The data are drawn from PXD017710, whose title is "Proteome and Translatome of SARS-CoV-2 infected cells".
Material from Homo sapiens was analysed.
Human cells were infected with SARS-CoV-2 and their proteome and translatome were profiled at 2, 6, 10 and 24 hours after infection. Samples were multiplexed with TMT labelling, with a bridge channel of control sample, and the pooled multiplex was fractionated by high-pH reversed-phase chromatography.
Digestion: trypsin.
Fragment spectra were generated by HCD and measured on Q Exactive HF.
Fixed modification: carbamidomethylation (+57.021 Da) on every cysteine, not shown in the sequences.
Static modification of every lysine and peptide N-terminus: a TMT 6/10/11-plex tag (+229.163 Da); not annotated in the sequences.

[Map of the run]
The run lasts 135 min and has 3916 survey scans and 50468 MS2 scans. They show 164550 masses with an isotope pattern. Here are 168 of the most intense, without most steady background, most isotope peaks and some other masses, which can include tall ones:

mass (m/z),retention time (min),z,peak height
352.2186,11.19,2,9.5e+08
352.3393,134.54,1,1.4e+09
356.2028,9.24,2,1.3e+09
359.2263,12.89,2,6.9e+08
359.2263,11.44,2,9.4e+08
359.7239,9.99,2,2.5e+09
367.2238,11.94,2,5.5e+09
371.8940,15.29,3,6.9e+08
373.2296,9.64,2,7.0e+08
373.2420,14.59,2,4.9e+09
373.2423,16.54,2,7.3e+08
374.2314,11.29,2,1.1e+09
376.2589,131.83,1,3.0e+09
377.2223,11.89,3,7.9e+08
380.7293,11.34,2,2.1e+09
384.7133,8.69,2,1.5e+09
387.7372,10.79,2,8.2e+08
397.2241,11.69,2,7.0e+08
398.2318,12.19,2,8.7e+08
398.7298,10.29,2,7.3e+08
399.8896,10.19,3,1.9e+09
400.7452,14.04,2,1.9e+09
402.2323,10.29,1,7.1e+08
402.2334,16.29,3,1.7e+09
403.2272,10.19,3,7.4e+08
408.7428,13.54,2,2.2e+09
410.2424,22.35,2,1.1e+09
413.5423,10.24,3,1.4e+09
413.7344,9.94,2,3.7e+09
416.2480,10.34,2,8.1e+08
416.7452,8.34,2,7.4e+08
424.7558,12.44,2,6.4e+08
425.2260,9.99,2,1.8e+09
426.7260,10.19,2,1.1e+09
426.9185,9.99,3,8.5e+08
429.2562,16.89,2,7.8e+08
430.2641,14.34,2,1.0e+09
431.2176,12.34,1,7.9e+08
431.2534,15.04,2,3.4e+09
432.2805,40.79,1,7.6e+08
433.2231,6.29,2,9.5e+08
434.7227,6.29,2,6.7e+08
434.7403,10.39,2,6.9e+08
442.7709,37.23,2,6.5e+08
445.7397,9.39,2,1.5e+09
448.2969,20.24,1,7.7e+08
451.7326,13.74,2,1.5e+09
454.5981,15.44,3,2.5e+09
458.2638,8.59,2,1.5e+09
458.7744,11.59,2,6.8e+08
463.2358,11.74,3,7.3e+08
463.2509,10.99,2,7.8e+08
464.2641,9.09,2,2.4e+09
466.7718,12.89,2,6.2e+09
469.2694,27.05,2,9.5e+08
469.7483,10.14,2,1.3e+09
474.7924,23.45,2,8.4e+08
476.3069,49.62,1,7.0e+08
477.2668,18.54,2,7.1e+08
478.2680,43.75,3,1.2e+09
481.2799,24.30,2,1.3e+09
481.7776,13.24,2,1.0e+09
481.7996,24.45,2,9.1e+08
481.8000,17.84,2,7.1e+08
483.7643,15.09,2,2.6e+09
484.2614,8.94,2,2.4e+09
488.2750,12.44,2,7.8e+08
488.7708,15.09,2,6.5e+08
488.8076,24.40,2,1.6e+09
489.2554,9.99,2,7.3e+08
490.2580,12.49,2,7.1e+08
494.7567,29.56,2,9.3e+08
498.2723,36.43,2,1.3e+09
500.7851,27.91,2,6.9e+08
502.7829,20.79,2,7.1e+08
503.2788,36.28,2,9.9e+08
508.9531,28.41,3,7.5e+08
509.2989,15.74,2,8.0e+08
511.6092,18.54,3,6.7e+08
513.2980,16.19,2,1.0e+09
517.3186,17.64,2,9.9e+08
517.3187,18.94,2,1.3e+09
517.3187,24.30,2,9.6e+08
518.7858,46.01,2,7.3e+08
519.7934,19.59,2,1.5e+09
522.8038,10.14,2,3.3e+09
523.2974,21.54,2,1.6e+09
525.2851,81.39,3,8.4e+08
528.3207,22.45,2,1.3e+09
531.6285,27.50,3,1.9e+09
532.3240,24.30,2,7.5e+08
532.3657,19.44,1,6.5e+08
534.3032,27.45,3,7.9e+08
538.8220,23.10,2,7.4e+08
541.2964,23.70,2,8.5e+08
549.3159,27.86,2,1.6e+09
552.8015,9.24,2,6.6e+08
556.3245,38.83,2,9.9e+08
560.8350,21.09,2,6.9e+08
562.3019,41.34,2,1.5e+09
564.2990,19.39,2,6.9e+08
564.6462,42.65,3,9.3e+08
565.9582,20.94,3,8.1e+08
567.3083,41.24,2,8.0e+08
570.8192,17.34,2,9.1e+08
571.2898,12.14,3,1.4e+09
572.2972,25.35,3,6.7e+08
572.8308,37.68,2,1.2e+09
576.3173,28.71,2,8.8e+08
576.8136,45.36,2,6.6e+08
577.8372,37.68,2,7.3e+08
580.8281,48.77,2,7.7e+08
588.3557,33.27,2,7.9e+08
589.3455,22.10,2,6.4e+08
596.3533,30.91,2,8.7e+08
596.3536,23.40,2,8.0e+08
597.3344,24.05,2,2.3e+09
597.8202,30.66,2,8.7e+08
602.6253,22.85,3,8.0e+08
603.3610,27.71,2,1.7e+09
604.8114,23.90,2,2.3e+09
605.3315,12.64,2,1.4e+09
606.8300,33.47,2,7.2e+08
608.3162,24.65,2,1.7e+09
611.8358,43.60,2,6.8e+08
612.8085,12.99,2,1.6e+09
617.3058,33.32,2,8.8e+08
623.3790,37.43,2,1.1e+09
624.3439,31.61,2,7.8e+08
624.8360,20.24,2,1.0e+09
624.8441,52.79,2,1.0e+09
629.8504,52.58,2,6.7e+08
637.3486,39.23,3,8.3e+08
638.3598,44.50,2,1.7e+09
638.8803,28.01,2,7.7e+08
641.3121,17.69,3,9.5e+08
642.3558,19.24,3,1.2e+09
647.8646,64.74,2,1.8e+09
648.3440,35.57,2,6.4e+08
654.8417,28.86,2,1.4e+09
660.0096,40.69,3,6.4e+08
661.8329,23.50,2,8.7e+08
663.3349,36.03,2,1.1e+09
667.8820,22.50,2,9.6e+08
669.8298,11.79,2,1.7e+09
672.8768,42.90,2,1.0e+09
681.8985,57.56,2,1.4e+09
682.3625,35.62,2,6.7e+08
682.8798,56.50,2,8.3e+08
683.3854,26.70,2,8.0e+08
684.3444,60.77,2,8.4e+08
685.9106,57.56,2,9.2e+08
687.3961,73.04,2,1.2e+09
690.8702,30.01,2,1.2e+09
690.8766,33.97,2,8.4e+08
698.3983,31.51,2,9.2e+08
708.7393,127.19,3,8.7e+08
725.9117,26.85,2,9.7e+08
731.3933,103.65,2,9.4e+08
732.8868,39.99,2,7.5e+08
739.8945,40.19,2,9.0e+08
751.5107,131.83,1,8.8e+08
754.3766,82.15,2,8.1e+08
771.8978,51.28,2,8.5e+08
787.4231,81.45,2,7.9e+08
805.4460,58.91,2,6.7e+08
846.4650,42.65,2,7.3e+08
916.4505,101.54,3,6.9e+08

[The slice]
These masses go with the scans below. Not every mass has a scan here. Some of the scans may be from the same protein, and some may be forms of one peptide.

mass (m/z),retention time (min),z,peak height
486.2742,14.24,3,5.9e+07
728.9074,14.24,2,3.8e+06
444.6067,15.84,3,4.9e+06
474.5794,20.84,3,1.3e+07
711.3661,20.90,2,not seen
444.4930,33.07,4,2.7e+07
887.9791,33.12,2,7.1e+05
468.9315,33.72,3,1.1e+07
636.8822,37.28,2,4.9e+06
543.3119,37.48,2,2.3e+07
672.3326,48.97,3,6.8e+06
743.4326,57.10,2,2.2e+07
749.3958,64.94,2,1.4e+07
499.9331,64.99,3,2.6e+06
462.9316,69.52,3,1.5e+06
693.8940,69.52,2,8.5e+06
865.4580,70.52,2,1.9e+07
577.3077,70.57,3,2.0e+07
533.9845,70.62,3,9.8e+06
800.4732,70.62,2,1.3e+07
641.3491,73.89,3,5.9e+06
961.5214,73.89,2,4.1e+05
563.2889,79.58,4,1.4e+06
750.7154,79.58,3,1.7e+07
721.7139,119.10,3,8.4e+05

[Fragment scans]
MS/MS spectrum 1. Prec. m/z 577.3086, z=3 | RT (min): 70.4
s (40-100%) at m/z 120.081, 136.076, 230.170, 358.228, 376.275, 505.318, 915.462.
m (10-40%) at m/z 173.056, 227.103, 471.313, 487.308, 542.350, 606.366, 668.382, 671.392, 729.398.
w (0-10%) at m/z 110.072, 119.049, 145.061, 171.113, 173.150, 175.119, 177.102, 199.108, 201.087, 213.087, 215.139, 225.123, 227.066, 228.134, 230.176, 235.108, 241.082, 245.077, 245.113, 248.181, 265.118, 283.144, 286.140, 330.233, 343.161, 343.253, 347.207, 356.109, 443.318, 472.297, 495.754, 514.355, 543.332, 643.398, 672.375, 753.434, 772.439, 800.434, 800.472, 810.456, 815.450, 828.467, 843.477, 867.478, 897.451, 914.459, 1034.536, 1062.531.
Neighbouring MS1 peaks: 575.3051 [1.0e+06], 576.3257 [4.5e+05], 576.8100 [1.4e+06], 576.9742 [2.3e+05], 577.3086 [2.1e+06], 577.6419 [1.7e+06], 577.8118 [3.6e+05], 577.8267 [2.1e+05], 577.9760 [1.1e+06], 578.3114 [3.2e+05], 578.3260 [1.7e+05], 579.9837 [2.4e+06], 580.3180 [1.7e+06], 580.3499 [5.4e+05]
Ion assignments: {"y1": 376.275, "y2": 505.318, "y3": 668.382, "y4": 815.450, "b1": 358.228, "b2": 471.313, "b3": 542.350, "b4": 671.392, "b5": 800.434, "b6": 915.462, "b7": 1062.531, "y2-H2O": 487.308, "b6-H2O": 897.451, "a1": 330.233, "a2": 443.318, "a3": 514.355, "a4": 643.398, "a5": 772.439, "a7": 1034.536, "internal AE": 201.087, "internal ED-H2O": 227.066, "internal ED": 245.077, "Imm-F": 120.081, "Imm-Y": 136.076, "whole tag": 230.170}
Top hit: QIAEEDFYEK
Est. probability: 99%
Protein: DNA replication licensing factor MCM7 (MCM7, P33993)

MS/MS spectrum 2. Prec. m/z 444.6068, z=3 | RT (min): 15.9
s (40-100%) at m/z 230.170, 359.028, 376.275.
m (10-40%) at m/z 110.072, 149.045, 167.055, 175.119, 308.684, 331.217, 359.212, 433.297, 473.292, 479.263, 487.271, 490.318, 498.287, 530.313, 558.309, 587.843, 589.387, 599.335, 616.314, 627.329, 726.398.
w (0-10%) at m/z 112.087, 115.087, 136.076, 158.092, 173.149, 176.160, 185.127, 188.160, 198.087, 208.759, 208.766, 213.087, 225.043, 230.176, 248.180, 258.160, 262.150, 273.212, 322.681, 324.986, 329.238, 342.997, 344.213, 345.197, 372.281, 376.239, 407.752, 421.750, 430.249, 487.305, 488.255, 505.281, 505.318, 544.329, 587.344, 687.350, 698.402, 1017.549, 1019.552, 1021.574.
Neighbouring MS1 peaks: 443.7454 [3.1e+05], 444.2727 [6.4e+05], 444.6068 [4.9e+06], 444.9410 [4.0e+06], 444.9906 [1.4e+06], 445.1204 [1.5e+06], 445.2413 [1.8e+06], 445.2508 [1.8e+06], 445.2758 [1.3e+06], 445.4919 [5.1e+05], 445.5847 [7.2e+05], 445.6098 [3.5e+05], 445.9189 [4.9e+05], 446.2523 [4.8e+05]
Ion assignments: {"y1": 376.275, "y2": 490.318, "y3": 589.387, "y6++": 487.305, "b1": 359.212, "b2++": 258.160, "b3++": 322.681, "b5++": 421.750, "y2-NH3": 473.292, "b2-NH3": 498.287, "b3-NH3": 627.329, "b4-NH3": 726.398, "a1": 331.217, "Imm-R-NH3": 112.087, "whole tag": 230.170}
Top hit: EREVVNK
Est. probability: 99%
Protein: DNA replication licensing factor MCM7 (MCM7, P33993)

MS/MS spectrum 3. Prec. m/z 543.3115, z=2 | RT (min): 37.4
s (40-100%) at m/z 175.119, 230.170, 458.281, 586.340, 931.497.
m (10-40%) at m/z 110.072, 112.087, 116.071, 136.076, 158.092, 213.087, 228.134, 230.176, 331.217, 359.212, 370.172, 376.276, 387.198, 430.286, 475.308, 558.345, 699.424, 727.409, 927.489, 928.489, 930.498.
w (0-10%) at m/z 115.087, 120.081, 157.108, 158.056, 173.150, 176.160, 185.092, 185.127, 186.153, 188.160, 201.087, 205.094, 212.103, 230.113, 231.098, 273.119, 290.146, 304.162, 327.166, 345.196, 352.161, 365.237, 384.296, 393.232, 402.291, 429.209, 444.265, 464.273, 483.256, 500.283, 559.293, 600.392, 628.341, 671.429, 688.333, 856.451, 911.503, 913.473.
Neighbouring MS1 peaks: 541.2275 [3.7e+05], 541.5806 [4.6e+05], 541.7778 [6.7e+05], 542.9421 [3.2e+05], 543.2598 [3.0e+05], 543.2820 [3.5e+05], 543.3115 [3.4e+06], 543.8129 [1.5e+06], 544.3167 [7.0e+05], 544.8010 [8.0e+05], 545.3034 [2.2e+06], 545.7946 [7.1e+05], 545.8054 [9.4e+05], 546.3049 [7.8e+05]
Ion assignments: {"y1": 175.119, "y2": 290.146, "y3": 387.198, "y4": 500.283, "y5": 628.341, "y6": 727.409, "b1": 359.212, "b2": 458.281, "b3": 586.340, "b4": 699.424, "b6": 911.503, "y1-H2O": 157.108, "y1-NH3": 158.092, "y2-NH3": 273.119, "y3-NH3": 370.172, "y4-NH3": 483.256, "a1": 331.217, "a2": 430.286, "a3": 558.345, "a4": 671.429, "internal PD-CO": 185.092, "internal PD": 213.087, "internal VQ": 228.134, "Imm-R-NH3": 112.087, "whole tag": 230.170}
Top hit: EVQLPDR
Est. probability: 99%
Protein: Insulin-degrading enzyme (IDE, P14735)

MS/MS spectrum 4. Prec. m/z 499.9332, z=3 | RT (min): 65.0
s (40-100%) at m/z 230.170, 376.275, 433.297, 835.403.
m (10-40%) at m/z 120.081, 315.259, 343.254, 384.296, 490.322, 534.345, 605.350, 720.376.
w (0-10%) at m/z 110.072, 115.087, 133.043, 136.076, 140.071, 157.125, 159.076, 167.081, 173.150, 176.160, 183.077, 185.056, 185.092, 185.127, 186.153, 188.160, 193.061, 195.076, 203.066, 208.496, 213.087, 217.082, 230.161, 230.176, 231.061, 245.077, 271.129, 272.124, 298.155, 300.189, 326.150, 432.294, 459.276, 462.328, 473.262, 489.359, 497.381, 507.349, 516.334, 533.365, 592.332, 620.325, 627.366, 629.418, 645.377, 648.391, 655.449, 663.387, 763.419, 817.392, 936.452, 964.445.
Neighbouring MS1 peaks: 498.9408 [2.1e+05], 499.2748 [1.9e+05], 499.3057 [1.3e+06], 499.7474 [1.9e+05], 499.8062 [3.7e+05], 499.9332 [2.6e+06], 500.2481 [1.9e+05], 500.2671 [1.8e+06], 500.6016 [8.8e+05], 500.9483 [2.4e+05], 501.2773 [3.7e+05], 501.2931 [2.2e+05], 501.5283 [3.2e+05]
Ion assignments: {"y1": 376.275, "y2": 433.297, "y3": 534.345, "y4": 663.387, "b1": 343.254, "b2": 490.322, "b3": 605.350, "b4": 720.376, "b5": 835.403, "b6": 964.445, "y3-H2O": 516.334, "y4-H2O": 645.377, "b5-H2O": 817.392, "a1": 315.259, "a2": 462.328, "a6": 936.452, "internal TG": 159.076, "internal DD-CO": 203.066, "internal DE-CO": 217.082, "internal DD": 231.061, "internal DE": 245.077, "Imm-F": 120.081, "whole tag": 230.170}
Top hit: LFDDDETGK
Est. probability: 99%
Protein: Centrin-1 (CETN1, Q12798) (or a close relative)

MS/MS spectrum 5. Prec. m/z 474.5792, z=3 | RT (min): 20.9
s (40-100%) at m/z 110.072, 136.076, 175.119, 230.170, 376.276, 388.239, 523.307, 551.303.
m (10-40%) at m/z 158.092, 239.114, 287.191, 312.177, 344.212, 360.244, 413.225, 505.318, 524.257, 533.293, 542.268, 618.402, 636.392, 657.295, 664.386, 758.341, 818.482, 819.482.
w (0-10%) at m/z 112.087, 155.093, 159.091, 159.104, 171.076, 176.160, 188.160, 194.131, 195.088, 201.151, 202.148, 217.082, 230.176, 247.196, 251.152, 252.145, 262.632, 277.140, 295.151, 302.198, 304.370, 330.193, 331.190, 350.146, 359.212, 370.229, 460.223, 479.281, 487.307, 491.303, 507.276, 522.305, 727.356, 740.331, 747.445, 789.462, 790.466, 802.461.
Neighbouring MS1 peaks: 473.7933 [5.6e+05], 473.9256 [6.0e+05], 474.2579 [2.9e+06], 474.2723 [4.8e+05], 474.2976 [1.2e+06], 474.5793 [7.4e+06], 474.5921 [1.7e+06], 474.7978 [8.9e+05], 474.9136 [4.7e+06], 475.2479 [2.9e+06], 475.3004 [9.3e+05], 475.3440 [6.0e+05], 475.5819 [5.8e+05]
Ion assignments: {"y1": 175.119, "y2": 312.177, "y3": 413.225, "y4": 542.268, "y5": 657.295, "y6": 758.341, "b1": 287.191, "b2": 388.239, "b3": 551.303, "b4": 664.386, "y1-NH3": 158.092, "y2-NH3": 295.151, "y4-H2O": 524.257, "y4-H2O++": 262.632, "y6-H2O": 740.331, "b2-H2O": 370.229, "b3-H2O": 533.293, "a2": 360.244, "a3": 523.307, "a4": 636.392, "internal TD": 217.082, "internal TH": 239.114, "Imm-H": 110.072, "Imm-R-NH3": 112.087, "Imm-Y": 136.076, "whole tag": 230.170}
Top hit: GTYLTDETHR
Est. probability: 99%
Protein: Membrane cofactor protein (CD46, P15529)

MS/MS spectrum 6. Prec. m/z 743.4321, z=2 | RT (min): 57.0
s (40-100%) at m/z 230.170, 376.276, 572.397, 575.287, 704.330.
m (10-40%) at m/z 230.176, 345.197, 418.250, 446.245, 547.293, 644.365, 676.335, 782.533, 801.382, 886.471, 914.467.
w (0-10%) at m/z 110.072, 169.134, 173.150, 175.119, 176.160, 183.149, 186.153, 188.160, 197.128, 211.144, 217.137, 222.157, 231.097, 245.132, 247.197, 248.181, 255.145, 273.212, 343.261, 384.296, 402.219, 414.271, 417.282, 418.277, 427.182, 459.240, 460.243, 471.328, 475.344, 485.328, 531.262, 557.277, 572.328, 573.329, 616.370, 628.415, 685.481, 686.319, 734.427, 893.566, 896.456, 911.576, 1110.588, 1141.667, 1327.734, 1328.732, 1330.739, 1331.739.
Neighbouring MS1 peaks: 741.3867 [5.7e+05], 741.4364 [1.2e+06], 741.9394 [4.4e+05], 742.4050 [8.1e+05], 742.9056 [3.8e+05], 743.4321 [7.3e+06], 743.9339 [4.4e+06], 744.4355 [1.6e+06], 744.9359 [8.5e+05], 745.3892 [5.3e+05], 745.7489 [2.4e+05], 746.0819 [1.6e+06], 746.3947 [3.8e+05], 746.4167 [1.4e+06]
Ion assignments: {"y1": 376.276, "y2": 475.344, "y3": 572.397, "y4": 685.481, "y5": 782.533, "y6": 911.576, "y8": 1141.667, "b1": 345.197, "b2": 446.245, "b3": 575.287, "b4": 704.330, "b5": 801.382, "b6": 914.467, "b8": 1110.588, "y6-H2O": 893.566, "b3-H2O": 557.277, "b4-H2O": 686.319, "b6-H2O": 896.456, "a2": 418.250, "a3": 547.293, "a4": 676.335, "a6": 886.471, "prec-H2O++": 734.427, "internal PV-CO": 169.134, "internal PL-CO": 183.149, "internal PV": 197.128, "internal PL": 211.144, "internal TE": 231.097, "whole tag": 230.170}
Top hit: DTEEPLPVK
Est. probability: 99%
Protein: Protein SON (SON, P18583)

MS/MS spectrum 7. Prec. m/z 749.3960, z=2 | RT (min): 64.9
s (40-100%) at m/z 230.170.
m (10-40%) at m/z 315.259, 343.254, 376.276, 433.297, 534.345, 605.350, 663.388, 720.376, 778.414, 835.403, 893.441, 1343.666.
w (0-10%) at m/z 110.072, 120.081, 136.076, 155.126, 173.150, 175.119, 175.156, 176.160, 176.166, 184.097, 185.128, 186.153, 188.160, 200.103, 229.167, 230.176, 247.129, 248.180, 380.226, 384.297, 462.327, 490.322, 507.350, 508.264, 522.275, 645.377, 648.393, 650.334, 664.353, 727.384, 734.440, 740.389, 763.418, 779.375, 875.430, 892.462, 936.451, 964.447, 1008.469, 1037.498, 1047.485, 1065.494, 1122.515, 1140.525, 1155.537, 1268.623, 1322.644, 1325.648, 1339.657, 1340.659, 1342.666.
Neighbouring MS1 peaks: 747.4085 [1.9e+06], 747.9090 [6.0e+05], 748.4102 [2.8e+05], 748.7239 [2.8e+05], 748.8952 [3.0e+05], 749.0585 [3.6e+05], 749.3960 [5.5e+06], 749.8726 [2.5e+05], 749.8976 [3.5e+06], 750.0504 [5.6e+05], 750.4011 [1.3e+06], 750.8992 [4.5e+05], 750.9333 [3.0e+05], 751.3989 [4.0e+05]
The same neutral mass as scan 4, at another charge and at about the same time. The peaks in common include scan 4's b3, b4, b5, b6, y1, y2, y3 and y4.
Ion assignments: {"y1": 376.276, "y2": 433.297, "y3": 534.345, "y4": 663.388, "y5": 778.414, "y6": 893.441, "y7": 1008.469, "y8": 1155.537, "b1": 343.254, "b2": 490.322, "b3": 605.350, "b4": 720.376, "b5": 835.403, "b6": 964.447, "b7": 1065.494, "b8": 1122.515, "y4-H2O": 645.377, "y6-H2O": 875.430, "b7-H2O": 1047.485, "a1": 315.259, "a2": 462.327, "a6": 936.451, "a7": 1037.498, "prec-H2O++": 740.389, "Imm-F": 120.081, "whole tag": 230.170}
Top hit: LFDDDETGK
Est. probability: 99%
Protein: Centrin-1 (CETN1, Q12798) (or a close relative)

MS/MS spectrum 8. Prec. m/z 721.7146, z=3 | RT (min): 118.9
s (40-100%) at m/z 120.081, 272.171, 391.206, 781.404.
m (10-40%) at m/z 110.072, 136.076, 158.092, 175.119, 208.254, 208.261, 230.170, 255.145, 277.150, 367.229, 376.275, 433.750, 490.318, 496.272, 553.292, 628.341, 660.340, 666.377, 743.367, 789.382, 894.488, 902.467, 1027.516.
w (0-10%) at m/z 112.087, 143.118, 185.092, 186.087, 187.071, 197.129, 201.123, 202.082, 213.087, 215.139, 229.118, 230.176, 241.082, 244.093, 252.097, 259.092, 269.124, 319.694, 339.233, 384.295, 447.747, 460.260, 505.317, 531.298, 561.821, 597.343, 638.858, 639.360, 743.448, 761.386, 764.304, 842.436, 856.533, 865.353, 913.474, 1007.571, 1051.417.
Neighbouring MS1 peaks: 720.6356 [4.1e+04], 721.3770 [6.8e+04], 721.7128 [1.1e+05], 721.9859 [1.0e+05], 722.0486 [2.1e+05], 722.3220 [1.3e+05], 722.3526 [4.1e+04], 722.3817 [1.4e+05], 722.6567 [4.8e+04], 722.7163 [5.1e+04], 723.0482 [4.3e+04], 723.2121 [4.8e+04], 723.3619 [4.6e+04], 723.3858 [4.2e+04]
Ion assignments: {"y1": 175.119, "y2": 272.171, "y5": 628.341, "y6": 743.367, "y7": 842.436, "y8": 913.474, "y9": 1027.516, "b1": 367.229, "b2": 496.272, "b3": 553.292, "b3++": 277.150, "b4": 666.377, "b5": 781.404, "b5++": 391.206, "b6": 894.488, "b6++": 447.747, "b7": 1007.571, "y1-NH3": 158.092, "y2-NH3": 255.145, "a1": 339.233, "internal NA": 186.087, "internal EG": 187.071, "internal LD-CO": 201.123, "internal LD": 229.118, "internal EN": 244.093, "Imm-H": 110.072, "Imm-R-NH3": 112.087, "whole tag": 230.170}
Top hit: HEGLDIIENAVDNLEPR
Est. probability: 99%
Protein: SLIT-ROBO Rho GTPase-activating protein 1 (SRGAP1, Q7Z6B7)

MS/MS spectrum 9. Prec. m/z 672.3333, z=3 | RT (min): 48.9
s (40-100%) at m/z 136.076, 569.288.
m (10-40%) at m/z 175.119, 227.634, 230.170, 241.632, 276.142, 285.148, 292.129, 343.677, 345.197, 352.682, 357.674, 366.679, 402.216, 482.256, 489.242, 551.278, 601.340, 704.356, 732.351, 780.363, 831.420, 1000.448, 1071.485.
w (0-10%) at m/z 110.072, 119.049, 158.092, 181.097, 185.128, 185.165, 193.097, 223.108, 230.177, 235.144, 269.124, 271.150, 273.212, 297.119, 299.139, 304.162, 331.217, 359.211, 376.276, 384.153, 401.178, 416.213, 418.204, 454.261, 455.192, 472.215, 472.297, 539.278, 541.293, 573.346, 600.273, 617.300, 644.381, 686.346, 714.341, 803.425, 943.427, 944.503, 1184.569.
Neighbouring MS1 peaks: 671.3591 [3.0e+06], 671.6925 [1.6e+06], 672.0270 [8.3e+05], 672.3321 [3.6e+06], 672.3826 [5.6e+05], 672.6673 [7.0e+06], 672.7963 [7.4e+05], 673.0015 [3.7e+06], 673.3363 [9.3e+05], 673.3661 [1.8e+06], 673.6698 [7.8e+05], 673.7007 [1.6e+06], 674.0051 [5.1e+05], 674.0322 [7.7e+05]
Ion assignments: {"y1": 175.119, "y2": 304.162, "y3": 418.204, "y4": 489.242, "y5": 617.300, "y6": 780.363, "y7": 943.427, "y7++": 472.215, "y8": 1000.448, "y9": 1071.485, "y10": 1184.569, "b1": 345.197, "b2": 482.256, "b2++": 241.632, "b3": 569.288, "b3++": 285.148, "b4": 732.351, "b4++": 366.679, "b5": 831.420, "b5++": 416.213, "b6": 944.503, "y1-NH3": 158.092, "y3-NH3": 401.178, "y5-NH3": 600.273, "b3-H2O": 551.278, "b3-H2O++": 276.142, "b4-H2O": 714.341, "b4-H2O++": 357.674, "a2": 454.261, "a3": 541.293, "a4": 704.356, "a5": 803.425, "internal IA": 185.128, "internal YQ": 292.129, "internal GYY": 384.153, "internal YYQ": 455.192, "Imm-H": 110.072, "Imm-Y": 136.076, "whole tag": 230.170}
Top hit: DHSYVIAGYYQANER
Est. probability: 99%
Protein: ER membrane protein complex subunit 8 (EMC8, O43402)

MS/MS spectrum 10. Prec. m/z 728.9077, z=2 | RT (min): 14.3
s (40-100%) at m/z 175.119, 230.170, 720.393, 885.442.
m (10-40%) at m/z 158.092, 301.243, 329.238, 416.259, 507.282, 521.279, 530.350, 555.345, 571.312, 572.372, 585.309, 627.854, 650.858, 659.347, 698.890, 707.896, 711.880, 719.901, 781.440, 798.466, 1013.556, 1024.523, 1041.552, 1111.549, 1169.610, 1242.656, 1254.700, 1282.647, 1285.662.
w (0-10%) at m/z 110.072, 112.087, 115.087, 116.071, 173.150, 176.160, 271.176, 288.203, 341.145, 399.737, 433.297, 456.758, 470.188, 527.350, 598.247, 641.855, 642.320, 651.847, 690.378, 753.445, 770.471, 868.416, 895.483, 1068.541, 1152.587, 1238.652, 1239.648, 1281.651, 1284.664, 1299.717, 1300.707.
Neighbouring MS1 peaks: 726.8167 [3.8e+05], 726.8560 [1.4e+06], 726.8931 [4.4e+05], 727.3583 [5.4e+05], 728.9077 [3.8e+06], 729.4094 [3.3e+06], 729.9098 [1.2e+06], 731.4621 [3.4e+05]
Ion assignments: {"y1": 175.119, "y2": 288.203, "y3": 416.259, "y5": 659.347, "y7": 885.442, "b1": 329.238, "b3": 572.372, "b5": 798.466, "b5++": 399.737, "b6++": 456.758, "b7": 1041.552, "b7++": 521.279, "b8": 1169.610, "b8++": 585.309, "b9++": 641.855, "y1-NH3": 158.092, "y2-NH3": 271.176, "y5-NH3": 642.320, "y7-NH3": 868.416, "y9-NH3": 1111.549, "b3-NH3": 555.345, "b5-NH3": 781.440, "b6-NH3": 895.483, "b7-NH3": 1024.523, "b8-NH3": 1152.587, "a1": 301.243, "a5": 770.471, "a7": 1013.556, "prec-H2O++": 719.901, "prec-NH3++": 720.393, "internal PEN": 341.145, "internal PENE": 470.188, "internal PENEQ": 598.247, "Imm-R-NH3": 112.087, "whole tag": 230.170}
Top hit: VSRPENEQLR
Est. probability: 99%
Protein: Protein LSM14 homolog A (LSM14A, Q8ND56)

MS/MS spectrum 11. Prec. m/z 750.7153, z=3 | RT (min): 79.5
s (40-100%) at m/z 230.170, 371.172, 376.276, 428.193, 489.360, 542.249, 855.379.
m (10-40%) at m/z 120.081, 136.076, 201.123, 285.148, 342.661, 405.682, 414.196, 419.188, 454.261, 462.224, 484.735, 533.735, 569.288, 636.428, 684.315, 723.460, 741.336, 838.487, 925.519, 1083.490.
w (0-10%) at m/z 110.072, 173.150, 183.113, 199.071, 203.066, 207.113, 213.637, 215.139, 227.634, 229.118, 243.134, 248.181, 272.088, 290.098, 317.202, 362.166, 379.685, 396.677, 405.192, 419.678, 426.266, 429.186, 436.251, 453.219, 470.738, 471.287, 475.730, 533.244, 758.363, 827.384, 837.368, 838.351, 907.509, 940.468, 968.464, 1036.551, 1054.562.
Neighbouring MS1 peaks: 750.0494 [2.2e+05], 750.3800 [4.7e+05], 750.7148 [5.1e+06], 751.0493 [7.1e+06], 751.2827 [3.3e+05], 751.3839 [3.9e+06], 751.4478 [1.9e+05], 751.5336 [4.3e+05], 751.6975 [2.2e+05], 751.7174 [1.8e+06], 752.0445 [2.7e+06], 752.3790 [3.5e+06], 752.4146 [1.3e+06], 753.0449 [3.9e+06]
Ion assignments: {"y1": 376.276, "y2": 489.360, "y3": 636.428, "y4": 723.460, "y5": 838.487, "y6": 925.519, "y7": 1054.562, "b1": 317.202, "b2": 454.261, "b2++": 227.634, "b3": 569.288, "b3++": 285.148, "b4": 684.315, "b4++": 342.661, "b5": 741.336, "b5++": 371.172, "b6": 855.379, "b6++": 428.193, "b7": 968.464, "b7++": 484.735, "b8": 1083.490, "b8++": 542.249, "y6-H2O": 907.509, "y7-H2O": 1036.551, "b2-H2O": 436.251, "b5-H2O++": 362.166, "b6-H2O": 837.368, "b6-NH3": 838.351, "b6-H2O++": 419.188, "b6-NH3++": 419.678, "b7-H2O++": 475.730, "b8-H2O++": 533.244, "b8-NH3++": 533.735, "a2": 426.266, "a6": 827.384, "a7": 940.468, "internal ID-CO": 201.123, "internal SD": 203.066, "internal LE-CO": 215.139, "internal ID": 229.118, "internal LE": 243.134, "internal SDS-H2O": 272.088, "internal SDS": 290.098, "Imm-H": 110.072, "Imm-F": 120.081, "whole tag": 230.170}
Top hit: SHDDGNIDLESDSFLK
Est. probability: 99%
Protein: Protein SON (SON, P18583)

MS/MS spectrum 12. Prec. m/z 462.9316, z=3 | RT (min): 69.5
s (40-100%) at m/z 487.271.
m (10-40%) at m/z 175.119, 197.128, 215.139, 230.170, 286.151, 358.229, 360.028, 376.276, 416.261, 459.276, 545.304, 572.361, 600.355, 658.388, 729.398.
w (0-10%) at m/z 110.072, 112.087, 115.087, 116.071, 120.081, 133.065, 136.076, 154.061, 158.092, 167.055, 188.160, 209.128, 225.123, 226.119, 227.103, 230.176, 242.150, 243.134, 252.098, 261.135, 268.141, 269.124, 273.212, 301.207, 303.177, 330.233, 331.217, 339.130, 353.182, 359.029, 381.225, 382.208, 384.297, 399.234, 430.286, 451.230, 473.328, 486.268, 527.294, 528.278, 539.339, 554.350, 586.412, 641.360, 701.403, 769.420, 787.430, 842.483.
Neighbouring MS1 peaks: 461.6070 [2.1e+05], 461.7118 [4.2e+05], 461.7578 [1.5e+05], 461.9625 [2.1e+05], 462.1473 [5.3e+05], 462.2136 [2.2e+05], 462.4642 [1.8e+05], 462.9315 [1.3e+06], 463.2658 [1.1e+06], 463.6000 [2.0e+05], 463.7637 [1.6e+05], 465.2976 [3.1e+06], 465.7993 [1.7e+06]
Ion assignments: {"y1": 175.119, "y2": 303.177, "y3": 416.261, "y4": 545.304, "y5": 658.388, "y6": 787.430, "b1": 301.207, "b2": 358.229, "b3": 487.271, "b4": 600.355, "b5": 729.398, "b6": 842.483, "y1-NH3": 158.092, "y2-NH3": 286.151, "y3-NH3": 399.234, "y4-H2O": 527.294, "y4-NH3": 528.278, "y5-NH3": 641.360, "y6-H2O": 769.420, "a1": 273.212, "a2": 330.233, "a3": 459.276, "a4": 572.361, "a5": 701.403, "internal EI-CO": 215.139, "internal EI-H2O": 225.123, "internal LQ": 242.150, "internal EI": 243.134, "Imm-R-NH3": 112.087, "whole tag": 230.170}
Top hit: AGEIELELQR
Est. probability: 99%
Protein: Alanine aminotransferase 2 (GPT2, Q8TD30)

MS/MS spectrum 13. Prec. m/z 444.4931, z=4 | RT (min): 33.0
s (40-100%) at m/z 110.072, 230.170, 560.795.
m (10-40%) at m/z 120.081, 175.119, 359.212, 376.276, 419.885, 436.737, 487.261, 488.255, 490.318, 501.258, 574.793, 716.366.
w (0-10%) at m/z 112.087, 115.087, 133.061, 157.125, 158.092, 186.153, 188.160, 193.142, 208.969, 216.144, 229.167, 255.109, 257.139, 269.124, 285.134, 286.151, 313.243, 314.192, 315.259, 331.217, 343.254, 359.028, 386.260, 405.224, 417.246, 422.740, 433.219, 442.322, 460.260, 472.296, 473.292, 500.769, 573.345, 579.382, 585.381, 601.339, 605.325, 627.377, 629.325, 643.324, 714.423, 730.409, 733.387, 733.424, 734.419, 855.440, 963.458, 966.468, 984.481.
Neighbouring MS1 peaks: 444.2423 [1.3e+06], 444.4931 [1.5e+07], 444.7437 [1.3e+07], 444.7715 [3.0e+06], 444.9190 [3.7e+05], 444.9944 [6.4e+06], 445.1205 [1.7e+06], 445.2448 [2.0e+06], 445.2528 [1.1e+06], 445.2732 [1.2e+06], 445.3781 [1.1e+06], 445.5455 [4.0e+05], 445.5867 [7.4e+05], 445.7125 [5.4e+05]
Ion assignments: {"y1": 376.276, "y2": 490.318, "y3": 627.377, "y3++": 314.192, "b1": 359.212, "b2": 488.255, "b3": 601.339, "b4": 716.366, "b5++": 436.737, "b6++": 501.258, "b7++": 574.793, "b8++": 643.324, "y2-NH3": 473.292, "b5-NH3": 855.440, "b6-NH3": 984.481, "a1": 331.217, "a2": 460.260, "a3": 573.345, "internal FH-CO": 257.139, "internal FH": 285.134, "internal RE": 286.151, "internal REF": 433.219, "Imm-H": 110.072, "Imm-R-NH3": 112.087, "Imm-F": 120.081, "whole tag": 230.170}
Top hit: EEIDREFHNK
Est. probability: 99%
Protein: Protein LSM14 homolog A (LSM14A, Q8ND56)

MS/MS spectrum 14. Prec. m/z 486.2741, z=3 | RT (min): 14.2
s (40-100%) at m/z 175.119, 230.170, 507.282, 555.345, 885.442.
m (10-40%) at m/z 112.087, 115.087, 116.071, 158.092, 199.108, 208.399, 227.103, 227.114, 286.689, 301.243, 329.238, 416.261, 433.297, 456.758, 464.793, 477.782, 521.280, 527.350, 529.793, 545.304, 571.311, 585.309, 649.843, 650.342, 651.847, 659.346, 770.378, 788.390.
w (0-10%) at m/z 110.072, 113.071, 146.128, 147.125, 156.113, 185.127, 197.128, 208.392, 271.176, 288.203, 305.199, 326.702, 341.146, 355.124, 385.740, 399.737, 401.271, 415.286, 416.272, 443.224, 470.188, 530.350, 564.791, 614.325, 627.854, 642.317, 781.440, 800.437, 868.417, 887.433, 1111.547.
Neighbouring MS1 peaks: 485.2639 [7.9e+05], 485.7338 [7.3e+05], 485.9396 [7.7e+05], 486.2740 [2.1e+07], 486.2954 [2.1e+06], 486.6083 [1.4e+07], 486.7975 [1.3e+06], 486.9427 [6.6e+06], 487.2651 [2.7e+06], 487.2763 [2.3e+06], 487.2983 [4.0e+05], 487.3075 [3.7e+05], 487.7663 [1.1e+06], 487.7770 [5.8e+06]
The same neutral mass as scan 10, at another charge and at about the same time. Recurring here: that scan's b6++, b7++, b8++, y1, y2, y3, y5 and y7.
Ion assignments: {"y1": 175.119, "y2": 288.203, "y3": 416.261, "y4": 545.304, "y5": 659.346, "y6": 788.390, "y7": 885.442, "y7++": 443.224, "y9++": 564.791, "b1": 329.238, "b2": 416.272, "b3++": 286.689, "b5++": 399.737, "b6++": 456.758, "b7++": 521.280, "b8++": 585.309, "y1-NH3": 158.092, "y2-NH3": 271.176, "y5-NH3": 642.317, "y6-H2O": 770.378, "y7-NH3": 868.417, "y9-NH3": 1111.547, "b3-NH3": 555.345, "b4-NH3++": 326.702, "b5-NH3": 781.440, "a1": 301.243, "internal PE-CO": 199.108, "internal PE": 227.103, "internal PEN": 341.146, "internal PENE": 470.188, "Imm-R-NH3": 112.087, "whole tag": 230.170}
Top hit: VSRPENEQLR
Est. probability: 99%
Protein: Protein LSM14 homolog A (LSM14A, Q8ND56)

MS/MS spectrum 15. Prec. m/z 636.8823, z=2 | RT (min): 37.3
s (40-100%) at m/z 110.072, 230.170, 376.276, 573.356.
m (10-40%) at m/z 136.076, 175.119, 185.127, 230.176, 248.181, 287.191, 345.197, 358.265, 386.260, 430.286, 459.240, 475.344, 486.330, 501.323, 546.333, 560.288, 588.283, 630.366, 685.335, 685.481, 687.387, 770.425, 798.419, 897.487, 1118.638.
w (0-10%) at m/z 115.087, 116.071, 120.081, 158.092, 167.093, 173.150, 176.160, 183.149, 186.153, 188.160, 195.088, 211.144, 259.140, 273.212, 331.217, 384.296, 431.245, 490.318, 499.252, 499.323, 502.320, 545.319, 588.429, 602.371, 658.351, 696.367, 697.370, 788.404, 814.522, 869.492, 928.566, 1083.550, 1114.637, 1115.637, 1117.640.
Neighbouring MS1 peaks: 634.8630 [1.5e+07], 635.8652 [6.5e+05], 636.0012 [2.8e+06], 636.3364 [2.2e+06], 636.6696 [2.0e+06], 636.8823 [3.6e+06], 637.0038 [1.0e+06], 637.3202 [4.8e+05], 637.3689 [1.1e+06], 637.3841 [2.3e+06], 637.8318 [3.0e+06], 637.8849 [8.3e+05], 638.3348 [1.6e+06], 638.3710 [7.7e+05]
Ion assignments: {"y1": 376.276, "y2": 475.344, "y3": 588.429, "y4": 685.481, "y5": 814.522, "y6": 928.566, "b1": 345.197, "b2": 459.240, "b3": 588.283, "b4": 685.335, "b5": 798.419, "b6": 897.487, "y1-H2O": 358.265, "a2": 431.245, "a3": 560.288, "a5": 770.425, "a6": 869.492, "whole tag": 230.170}
Top hit: DNEPIVK
Est. probability: 99%
Protein: Cyclin-dependent kinase 17 (CDK17, Q00537)
Probable co-eluting peptide: TVAEGHGDTLYVGTTR/3 at m/z 636.00, with y1 175.119, b2 430.286, b3 501.323, b4 630.366, b5 687.387, y6 696.367

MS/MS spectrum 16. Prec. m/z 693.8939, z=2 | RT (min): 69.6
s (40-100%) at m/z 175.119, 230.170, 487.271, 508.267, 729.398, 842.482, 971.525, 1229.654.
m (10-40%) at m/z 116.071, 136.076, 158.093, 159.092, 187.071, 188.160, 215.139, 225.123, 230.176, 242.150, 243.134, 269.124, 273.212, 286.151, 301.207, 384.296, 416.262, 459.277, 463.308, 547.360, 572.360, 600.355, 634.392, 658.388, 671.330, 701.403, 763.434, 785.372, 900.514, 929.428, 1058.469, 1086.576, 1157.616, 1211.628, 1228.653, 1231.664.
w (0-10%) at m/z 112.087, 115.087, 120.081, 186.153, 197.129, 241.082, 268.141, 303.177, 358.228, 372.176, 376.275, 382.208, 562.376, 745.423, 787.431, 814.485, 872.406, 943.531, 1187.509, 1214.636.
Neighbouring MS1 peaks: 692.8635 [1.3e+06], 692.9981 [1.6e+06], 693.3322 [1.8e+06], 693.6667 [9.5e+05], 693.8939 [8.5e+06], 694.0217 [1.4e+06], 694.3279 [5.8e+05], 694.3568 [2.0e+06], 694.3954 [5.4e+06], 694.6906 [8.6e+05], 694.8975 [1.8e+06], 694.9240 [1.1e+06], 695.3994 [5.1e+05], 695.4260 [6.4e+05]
The same neutral mass as scan 12, at another charge and at about the same time. Recurring here: scan 12's b4, b5, b6, y1, y2, y3, y5 and y6.
Ion assignments: {"y1": 175.119, "y2": 303.177, "y3": 416.262, "y5": 658.388, "y6": 787.431, "y7": 900.514, "y9": 1086.576, "b1": 301.207, "b2": 358.228, "b3": 487.271, "b4": 600.355, "b5": 729.398, "b6": 842.482, "b7": 971.525, "y1-NH3": 158.093, "y2-NH3": 286.151, "a1": 273.212, "a3": 459.277, "a4": 572.360, "a5": 701.403, "a6": 814.485, "a7": 943.531, "internal GE": 187.071, "internal EI-CO": 215.139, "internal EI-H2O": 225.123, "internal LQ": 242.150, "internal EI": 243.134, "internal EIE": 372.176, "Imm-R-NH3": 112.087, "whole tag": 230.170}
Top hit: AGEIELELQR
Est. probability: 99%
Protein: Alanine aminotransferase 2 (GPT2, Q8TD30)

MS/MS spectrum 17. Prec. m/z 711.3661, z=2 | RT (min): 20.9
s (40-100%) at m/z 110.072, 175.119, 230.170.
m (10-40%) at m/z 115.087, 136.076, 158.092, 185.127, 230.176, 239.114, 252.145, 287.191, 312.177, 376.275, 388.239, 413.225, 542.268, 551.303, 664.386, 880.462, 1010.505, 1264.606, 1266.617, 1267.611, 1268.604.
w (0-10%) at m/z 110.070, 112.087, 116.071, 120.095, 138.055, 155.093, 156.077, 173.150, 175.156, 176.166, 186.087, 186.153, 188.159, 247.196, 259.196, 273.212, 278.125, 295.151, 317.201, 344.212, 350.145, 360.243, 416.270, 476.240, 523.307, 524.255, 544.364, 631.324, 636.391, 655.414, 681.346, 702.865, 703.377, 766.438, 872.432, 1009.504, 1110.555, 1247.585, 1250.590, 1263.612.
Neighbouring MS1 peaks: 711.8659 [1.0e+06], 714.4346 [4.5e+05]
Same neutral mass as scan 5, in a different charge state and at about the same time. Shared peaks include that scan's b1, b2, b3, b4, y1, y2, y3 and y4.
Ion assignments: {"y1": 175.119, "y2": 312.177, "y3": 413.225, "y4": 542.268, "b1": 287.191, "b2": 388.239, "b3": 551.303, "b4": 664.386, "b6": 880.462, "b7": 1009.504, "b8": 1110.555, "y1-NH3": 158.092, "y2-NH3": 295.151, "y4-H2O": 524.255, "a1": 259.196, "a2": 360.243, "a3": 523.307, "a4": 636.391, "internal TH": 239.114, "Imm-H": 110.072, "Imm-R-NH3": 112.087, "Imm-Y": 136.076, "whole tag": 230.170}
Top hit: GTYLTDETHR
Est. probability: 99%
Protein: Membrane cofactor protein (CD46, P15529)

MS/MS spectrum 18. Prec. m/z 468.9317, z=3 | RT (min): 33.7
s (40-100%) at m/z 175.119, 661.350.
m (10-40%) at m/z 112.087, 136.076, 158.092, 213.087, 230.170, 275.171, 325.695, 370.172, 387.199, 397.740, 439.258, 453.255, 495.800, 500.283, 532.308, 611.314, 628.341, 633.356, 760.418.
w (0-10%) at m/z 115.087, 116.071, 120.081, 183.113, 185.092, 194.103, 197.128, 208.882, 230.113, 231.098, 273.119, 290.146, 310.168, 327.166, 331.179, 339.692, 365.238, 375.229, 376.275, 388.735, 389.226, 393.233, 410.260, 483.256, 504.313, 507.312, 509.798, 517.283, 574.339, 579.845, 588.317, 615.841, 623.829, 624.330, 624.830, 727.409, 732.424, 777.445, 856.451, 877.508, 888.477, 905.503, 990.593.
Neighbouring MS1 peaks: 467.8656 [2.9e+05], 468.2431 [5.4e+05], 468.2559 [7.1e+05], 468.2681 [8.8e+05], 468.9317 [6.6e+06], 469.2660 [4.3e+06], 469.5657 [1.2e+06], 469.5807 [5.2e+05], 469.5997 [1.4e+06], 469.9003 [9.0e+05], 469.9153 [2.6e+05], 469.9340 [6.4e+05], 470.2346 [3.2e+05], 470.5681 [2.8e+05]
Against scan 3, the neutral mass is about 319.16 Da heavier. The peaks in common include that scan's y1, y2, y3, y4, y5 and y6. Shifted by that mass: that scan's b2 to 777.445 (b4 here), b3 to 905.503 (b5 here).
Ion assignments: {"y1": 175.119, "y2": 290.146, "y3": 387.199, "y3++": 194.103, "y4": 500.283, "y5": 628.341, "y6": 727.409, "y7": 856.451, "b1": 393.233, "b2++": 275.171, "b3++": 339.692, "b4": 777.445, "b4++": 389.226, "b5": 905.503, "b5++": 453.255, "b6++": 509.798, "b8++": 615.841, "y1-NH3": 158.092, "y2-NH3": 273.119, "y3-NH3": 370.172, "y4-NH3": 483.256, "y5-NH3": 611.314, "b2-NH3": 532.308, "b3-NH3": 661.350, "b3-NH3++": 331.179, "b4-NH3": 760.418, "b5-NH3": 888.477, "a1": 365.238, "a5": 877.508, "internal PD-CO": 185.092, "internal PD": 213.087, "Imm-R-NH3": 112.087, "Imm-Y": 136.076, "whole tag": 230.170}
Top hit: YREVQLPDR
Est. probability: 99%
Protein: Insulin-degrading enzyme (IDE, P14735)

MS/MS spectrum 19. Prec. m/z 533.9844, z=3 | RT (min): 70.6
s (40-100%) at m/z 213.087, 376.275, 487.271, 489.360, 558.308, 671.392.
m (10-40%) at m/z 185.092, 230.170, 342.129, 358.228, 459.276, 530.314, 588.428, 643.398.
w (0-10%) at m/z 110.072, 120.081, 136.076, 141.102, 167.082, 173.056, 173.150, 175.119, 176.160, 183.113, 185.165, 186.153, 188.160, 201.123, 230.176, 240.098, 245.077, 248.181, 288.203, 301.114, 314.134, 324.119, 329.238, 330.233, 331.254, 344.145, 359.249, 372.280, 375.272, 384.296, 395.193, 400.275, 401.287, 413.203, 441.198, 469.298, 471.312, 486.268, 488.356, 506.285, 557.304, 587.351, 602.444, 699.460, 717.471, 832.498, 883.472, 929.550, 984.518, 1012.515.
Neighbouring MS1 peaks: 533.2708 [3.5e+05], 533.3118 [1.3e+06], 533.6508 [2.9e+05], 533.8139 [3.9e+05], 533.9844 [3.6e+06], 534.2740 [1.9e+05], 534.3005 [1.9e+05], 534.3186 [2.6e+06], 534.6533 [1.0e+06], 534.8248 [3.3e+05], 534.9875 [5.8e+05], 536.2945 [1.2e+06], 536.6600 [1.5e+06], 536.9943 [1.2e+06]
Ion assignments: {"y1": 376.275, "y2": 489.360, "y3": 588.428, "y4": 717.471, "y5": 832.498, "y6": 929.550, "b1": 358.228, "b2": 487.271, "b3": 558.308, "b4": 671.392, "b6": 883.472, "b7": 1012.515, "y1-NH3": 359.249, "y4-H2O": 699.460, "a1": 330.233, "a2": 459.276, "a3": 530.314, "a4": 643.398, "a7": 984.518, "internal PD-CO": 185.092, "internal PD": 213.087, "internal DE": 245.077, "internal PDE-H2O": 324.119, "internal PDE": 342.129, "internal DEV": 344.145, "internal PDEV": 441.198, "whole tag": 230.170}
Top hit: QEAIPDEVIK
Est. probability: 99%
Protein: Insulin-degrading enzyme (IDE, P14735)

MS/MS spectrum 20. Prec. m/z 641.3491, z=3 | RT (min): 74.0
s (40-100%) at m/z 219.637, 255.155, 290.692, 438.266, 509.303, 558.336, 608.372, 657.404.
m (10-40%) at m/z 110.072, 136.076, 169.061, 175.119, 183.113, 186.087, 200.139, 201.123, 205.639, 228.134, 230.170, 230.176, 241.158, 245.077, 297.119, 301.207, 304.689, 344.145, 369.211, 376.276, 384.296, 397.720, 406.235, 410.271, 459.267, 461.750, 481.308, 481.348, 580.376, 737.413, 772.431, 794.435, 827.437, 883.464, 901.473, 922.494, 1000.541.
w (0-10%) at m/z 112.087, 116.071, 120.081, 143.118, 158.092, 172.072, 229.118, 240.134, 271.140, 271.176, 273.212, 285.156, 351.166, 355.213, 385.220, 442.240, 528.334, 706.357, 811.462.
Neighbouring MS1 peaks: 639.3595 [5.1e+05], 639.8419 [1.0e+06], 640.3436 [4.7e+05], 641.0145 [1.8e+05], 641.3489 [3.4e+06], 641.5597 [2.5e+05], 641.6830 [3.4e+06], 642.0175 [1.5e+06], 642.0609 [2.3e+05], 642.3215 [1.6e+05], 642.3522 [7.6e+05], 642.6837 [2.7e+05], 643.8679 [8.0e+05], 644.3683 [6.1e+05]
Ion assignments: {"y1": 175.119, "y4": 459.267, "y5": 558.336, "y6": 657.404, "y7": 772.431, "y8": 901.473, "y9": 1000.541, "b1": 301.207, "b2": 438.266, "b2++": 219.637, "b3": 509.303, "b3++": 255.155, "b4": 608.372, "b4++": 304.689, "b5": 737.413, "b5++": 369.211, "b6": 794.435, "b6++": 397.720, "b7": 922.494, "b7++": 461.750, "y1-NH3": 158.092, "y2-NH3": 271.176, "y3-NH3": 385.220, "y4-NH3": 442.240, "y8-H2O": 883.464, "a1": 273.212, "a2": 410.271, "a3": 481.308, "a4": 580.376, "internal GN": 172.072, "internal GQ": 186.087, "internal QV-CO": 200.139, "internal VE-CO": 201.123, "internal QV": 228.134, "internal VE": 229.118, "internal ED": 245.077, "internal VGN": 271.140, "internal GQV": 285.156, "internal VED": 344.145, "Imm-H": 110.072, "Imm-R-NH3": 112.087, "whole tag": 230.170}
Top hit: AHAVEGQVEDVVGNLR
Est. probability: 99%
Protein: Laminin subunit beta-3 (LAMB3, Q13751)

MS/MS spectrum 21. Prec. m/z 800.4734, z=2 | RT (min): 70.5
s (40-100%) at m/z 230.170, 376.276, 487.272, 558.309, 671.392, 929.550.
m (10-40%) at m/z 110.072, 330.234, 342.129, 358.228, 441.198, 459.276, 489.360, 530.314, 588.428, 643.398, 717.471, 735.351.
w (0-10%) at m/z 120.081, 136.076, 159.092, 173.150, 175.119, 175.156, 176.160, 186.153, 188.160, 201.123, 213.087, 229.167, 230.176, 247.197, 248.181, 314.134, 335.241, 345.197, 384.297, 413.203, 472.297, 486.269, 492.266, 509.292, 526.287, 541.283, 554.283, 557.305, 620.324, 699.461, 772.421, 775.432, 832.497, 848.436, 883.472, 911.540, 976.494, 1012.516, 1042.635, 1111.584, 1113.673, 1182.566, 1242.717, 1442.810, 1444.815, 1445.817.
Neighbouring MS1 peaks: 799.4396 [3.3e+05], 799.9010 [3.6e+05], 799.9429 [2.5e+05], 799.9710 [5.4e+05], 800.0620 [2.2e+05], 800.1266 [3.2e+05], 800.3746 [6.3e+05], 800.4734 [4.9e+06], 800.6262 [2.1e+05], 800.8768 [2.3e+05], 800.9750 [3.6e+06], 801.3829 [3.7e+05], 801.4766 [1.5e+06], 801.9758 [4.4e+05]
Same neutral mass as scan 19, at another charge and at about the same time. Shared peaks include that scan's b6, b7, y1, y2, y3, y4, y5 and y6.
Ion assignments: {"y1": 376.276, "y2": 489.360, "y3": 588.428, "y4": 717.471, "y5": 832.497, "y6": 929.550, "y7": 1042.635, "y8": 1113.673, "y9": 1242.717, "b1": 358.228, "b2": 487.272, "b3": 558.309, "b4": 671.392, "b6": 883.472, "b7": 1012.516, "b8": 1111.584, "y4-H2O": 699.461, "y6-H2O": 911.540, "b3-NH3": 541.283, "a1": 330.234, "a2": 459.276, "a3": 530.314, "a4": 643.398, "internal PD": 213.087, "internal PDE": 342.129, "internal PDEV": 441.198, "internal PDEVI": 554.283, "whole tag": 230.170}
Top hit: QEAIPDEVIK
Est. probability: 99%
Protein: Insulin-degrading enzyme (IDE, P14735)

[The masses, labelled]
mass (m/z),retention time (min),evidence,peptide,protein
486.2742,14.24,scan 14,VSRPENEQLR,LSM14A
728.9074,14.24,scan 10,VSRPENEQLR,LSM14A
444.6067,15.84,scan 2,EREVVNK,MCM7
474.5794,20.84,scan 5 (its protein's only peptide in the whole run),GTYLTDETHR,CD46 (rests on one peptide)
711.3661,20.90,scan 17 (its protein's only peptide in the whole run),GTYLTDETHR,CD46 (rests on one peptide)
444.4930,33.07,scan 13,EEIDREFHNK,LSM14A
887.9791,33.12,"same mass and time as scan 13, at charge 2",EEIDREFHNK,LSM14A
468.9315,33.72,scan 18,YREVQLPDR,IDE
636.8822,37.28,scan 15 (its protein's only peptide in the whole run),DNEPIVK,CDK17 (rests on one peptide)
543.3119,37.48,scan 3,EVQLPDR,IDE
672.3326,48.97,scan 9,DHSYVIAGYYQANER,EMC8
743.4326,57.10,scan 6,DTEEPLPVK,SON
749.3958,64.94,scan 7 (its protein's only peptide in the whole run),LFDDDETGK,CETN1 (or a close relative) (rests on one peptide)
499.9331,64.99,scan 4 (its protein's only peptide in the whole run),LFDDDETGK,CETN1 (or a close relative) (rests on one peptide)
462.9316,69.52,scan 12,AGEIELELQR,GPT2
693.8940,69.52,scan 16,AGEIELELQR,GPT2
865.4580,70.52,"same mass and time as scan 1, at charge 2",QIAEEDFYEK,MCM7
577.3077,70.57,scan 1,QIAEEDFYEK,MCM7
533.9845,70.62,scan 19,QEAIPDEVIK,IDE
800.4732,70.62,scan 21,QEAIPDEVIK,IDE
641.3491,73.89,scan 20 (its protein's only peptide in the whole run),AHAVEGQVEDVVGNLR,LAMB3 (rests on one peptide)
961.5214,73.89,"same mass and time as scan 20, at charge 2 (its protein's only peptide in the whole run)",AHAVEGQVEDVVGNLR,LAMB3 (rests on one peptide)
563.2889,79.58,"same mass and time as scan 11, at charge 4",SHDDGNIDLESDSFLK,SON
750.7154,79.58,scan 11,SHDDGNIDLESDSFLK,SON
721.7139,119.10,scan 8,HEGLDIIENAVDNLEPR,SRGAP1

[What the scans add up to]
- Scans 1 and 2: 2 peptides of DNA replication licensing factor MCM7 (MCM7, P33993). These scans cover residues 90-96 and 326-335 of its 719 residues.
- Scans 3, 18, 19 and 21: 3 peptides of Insulin-degrading enzyme (IDE, P14735). These scans cover residues 502-511 and 766-774 of its 1019 residues.
- Scans 6 and 11: 2 peptides of Protein SON (SON, P18583). These scans cover residues 142-157 and 1678-1686 of its 2426 residues.
- Scans 10, 13 and 14: 2 peptides of Protein LSM14 homolog A (LSM14A, Q8ND56). These scans cover residues 244-253 and 308-317 of its 463 residues.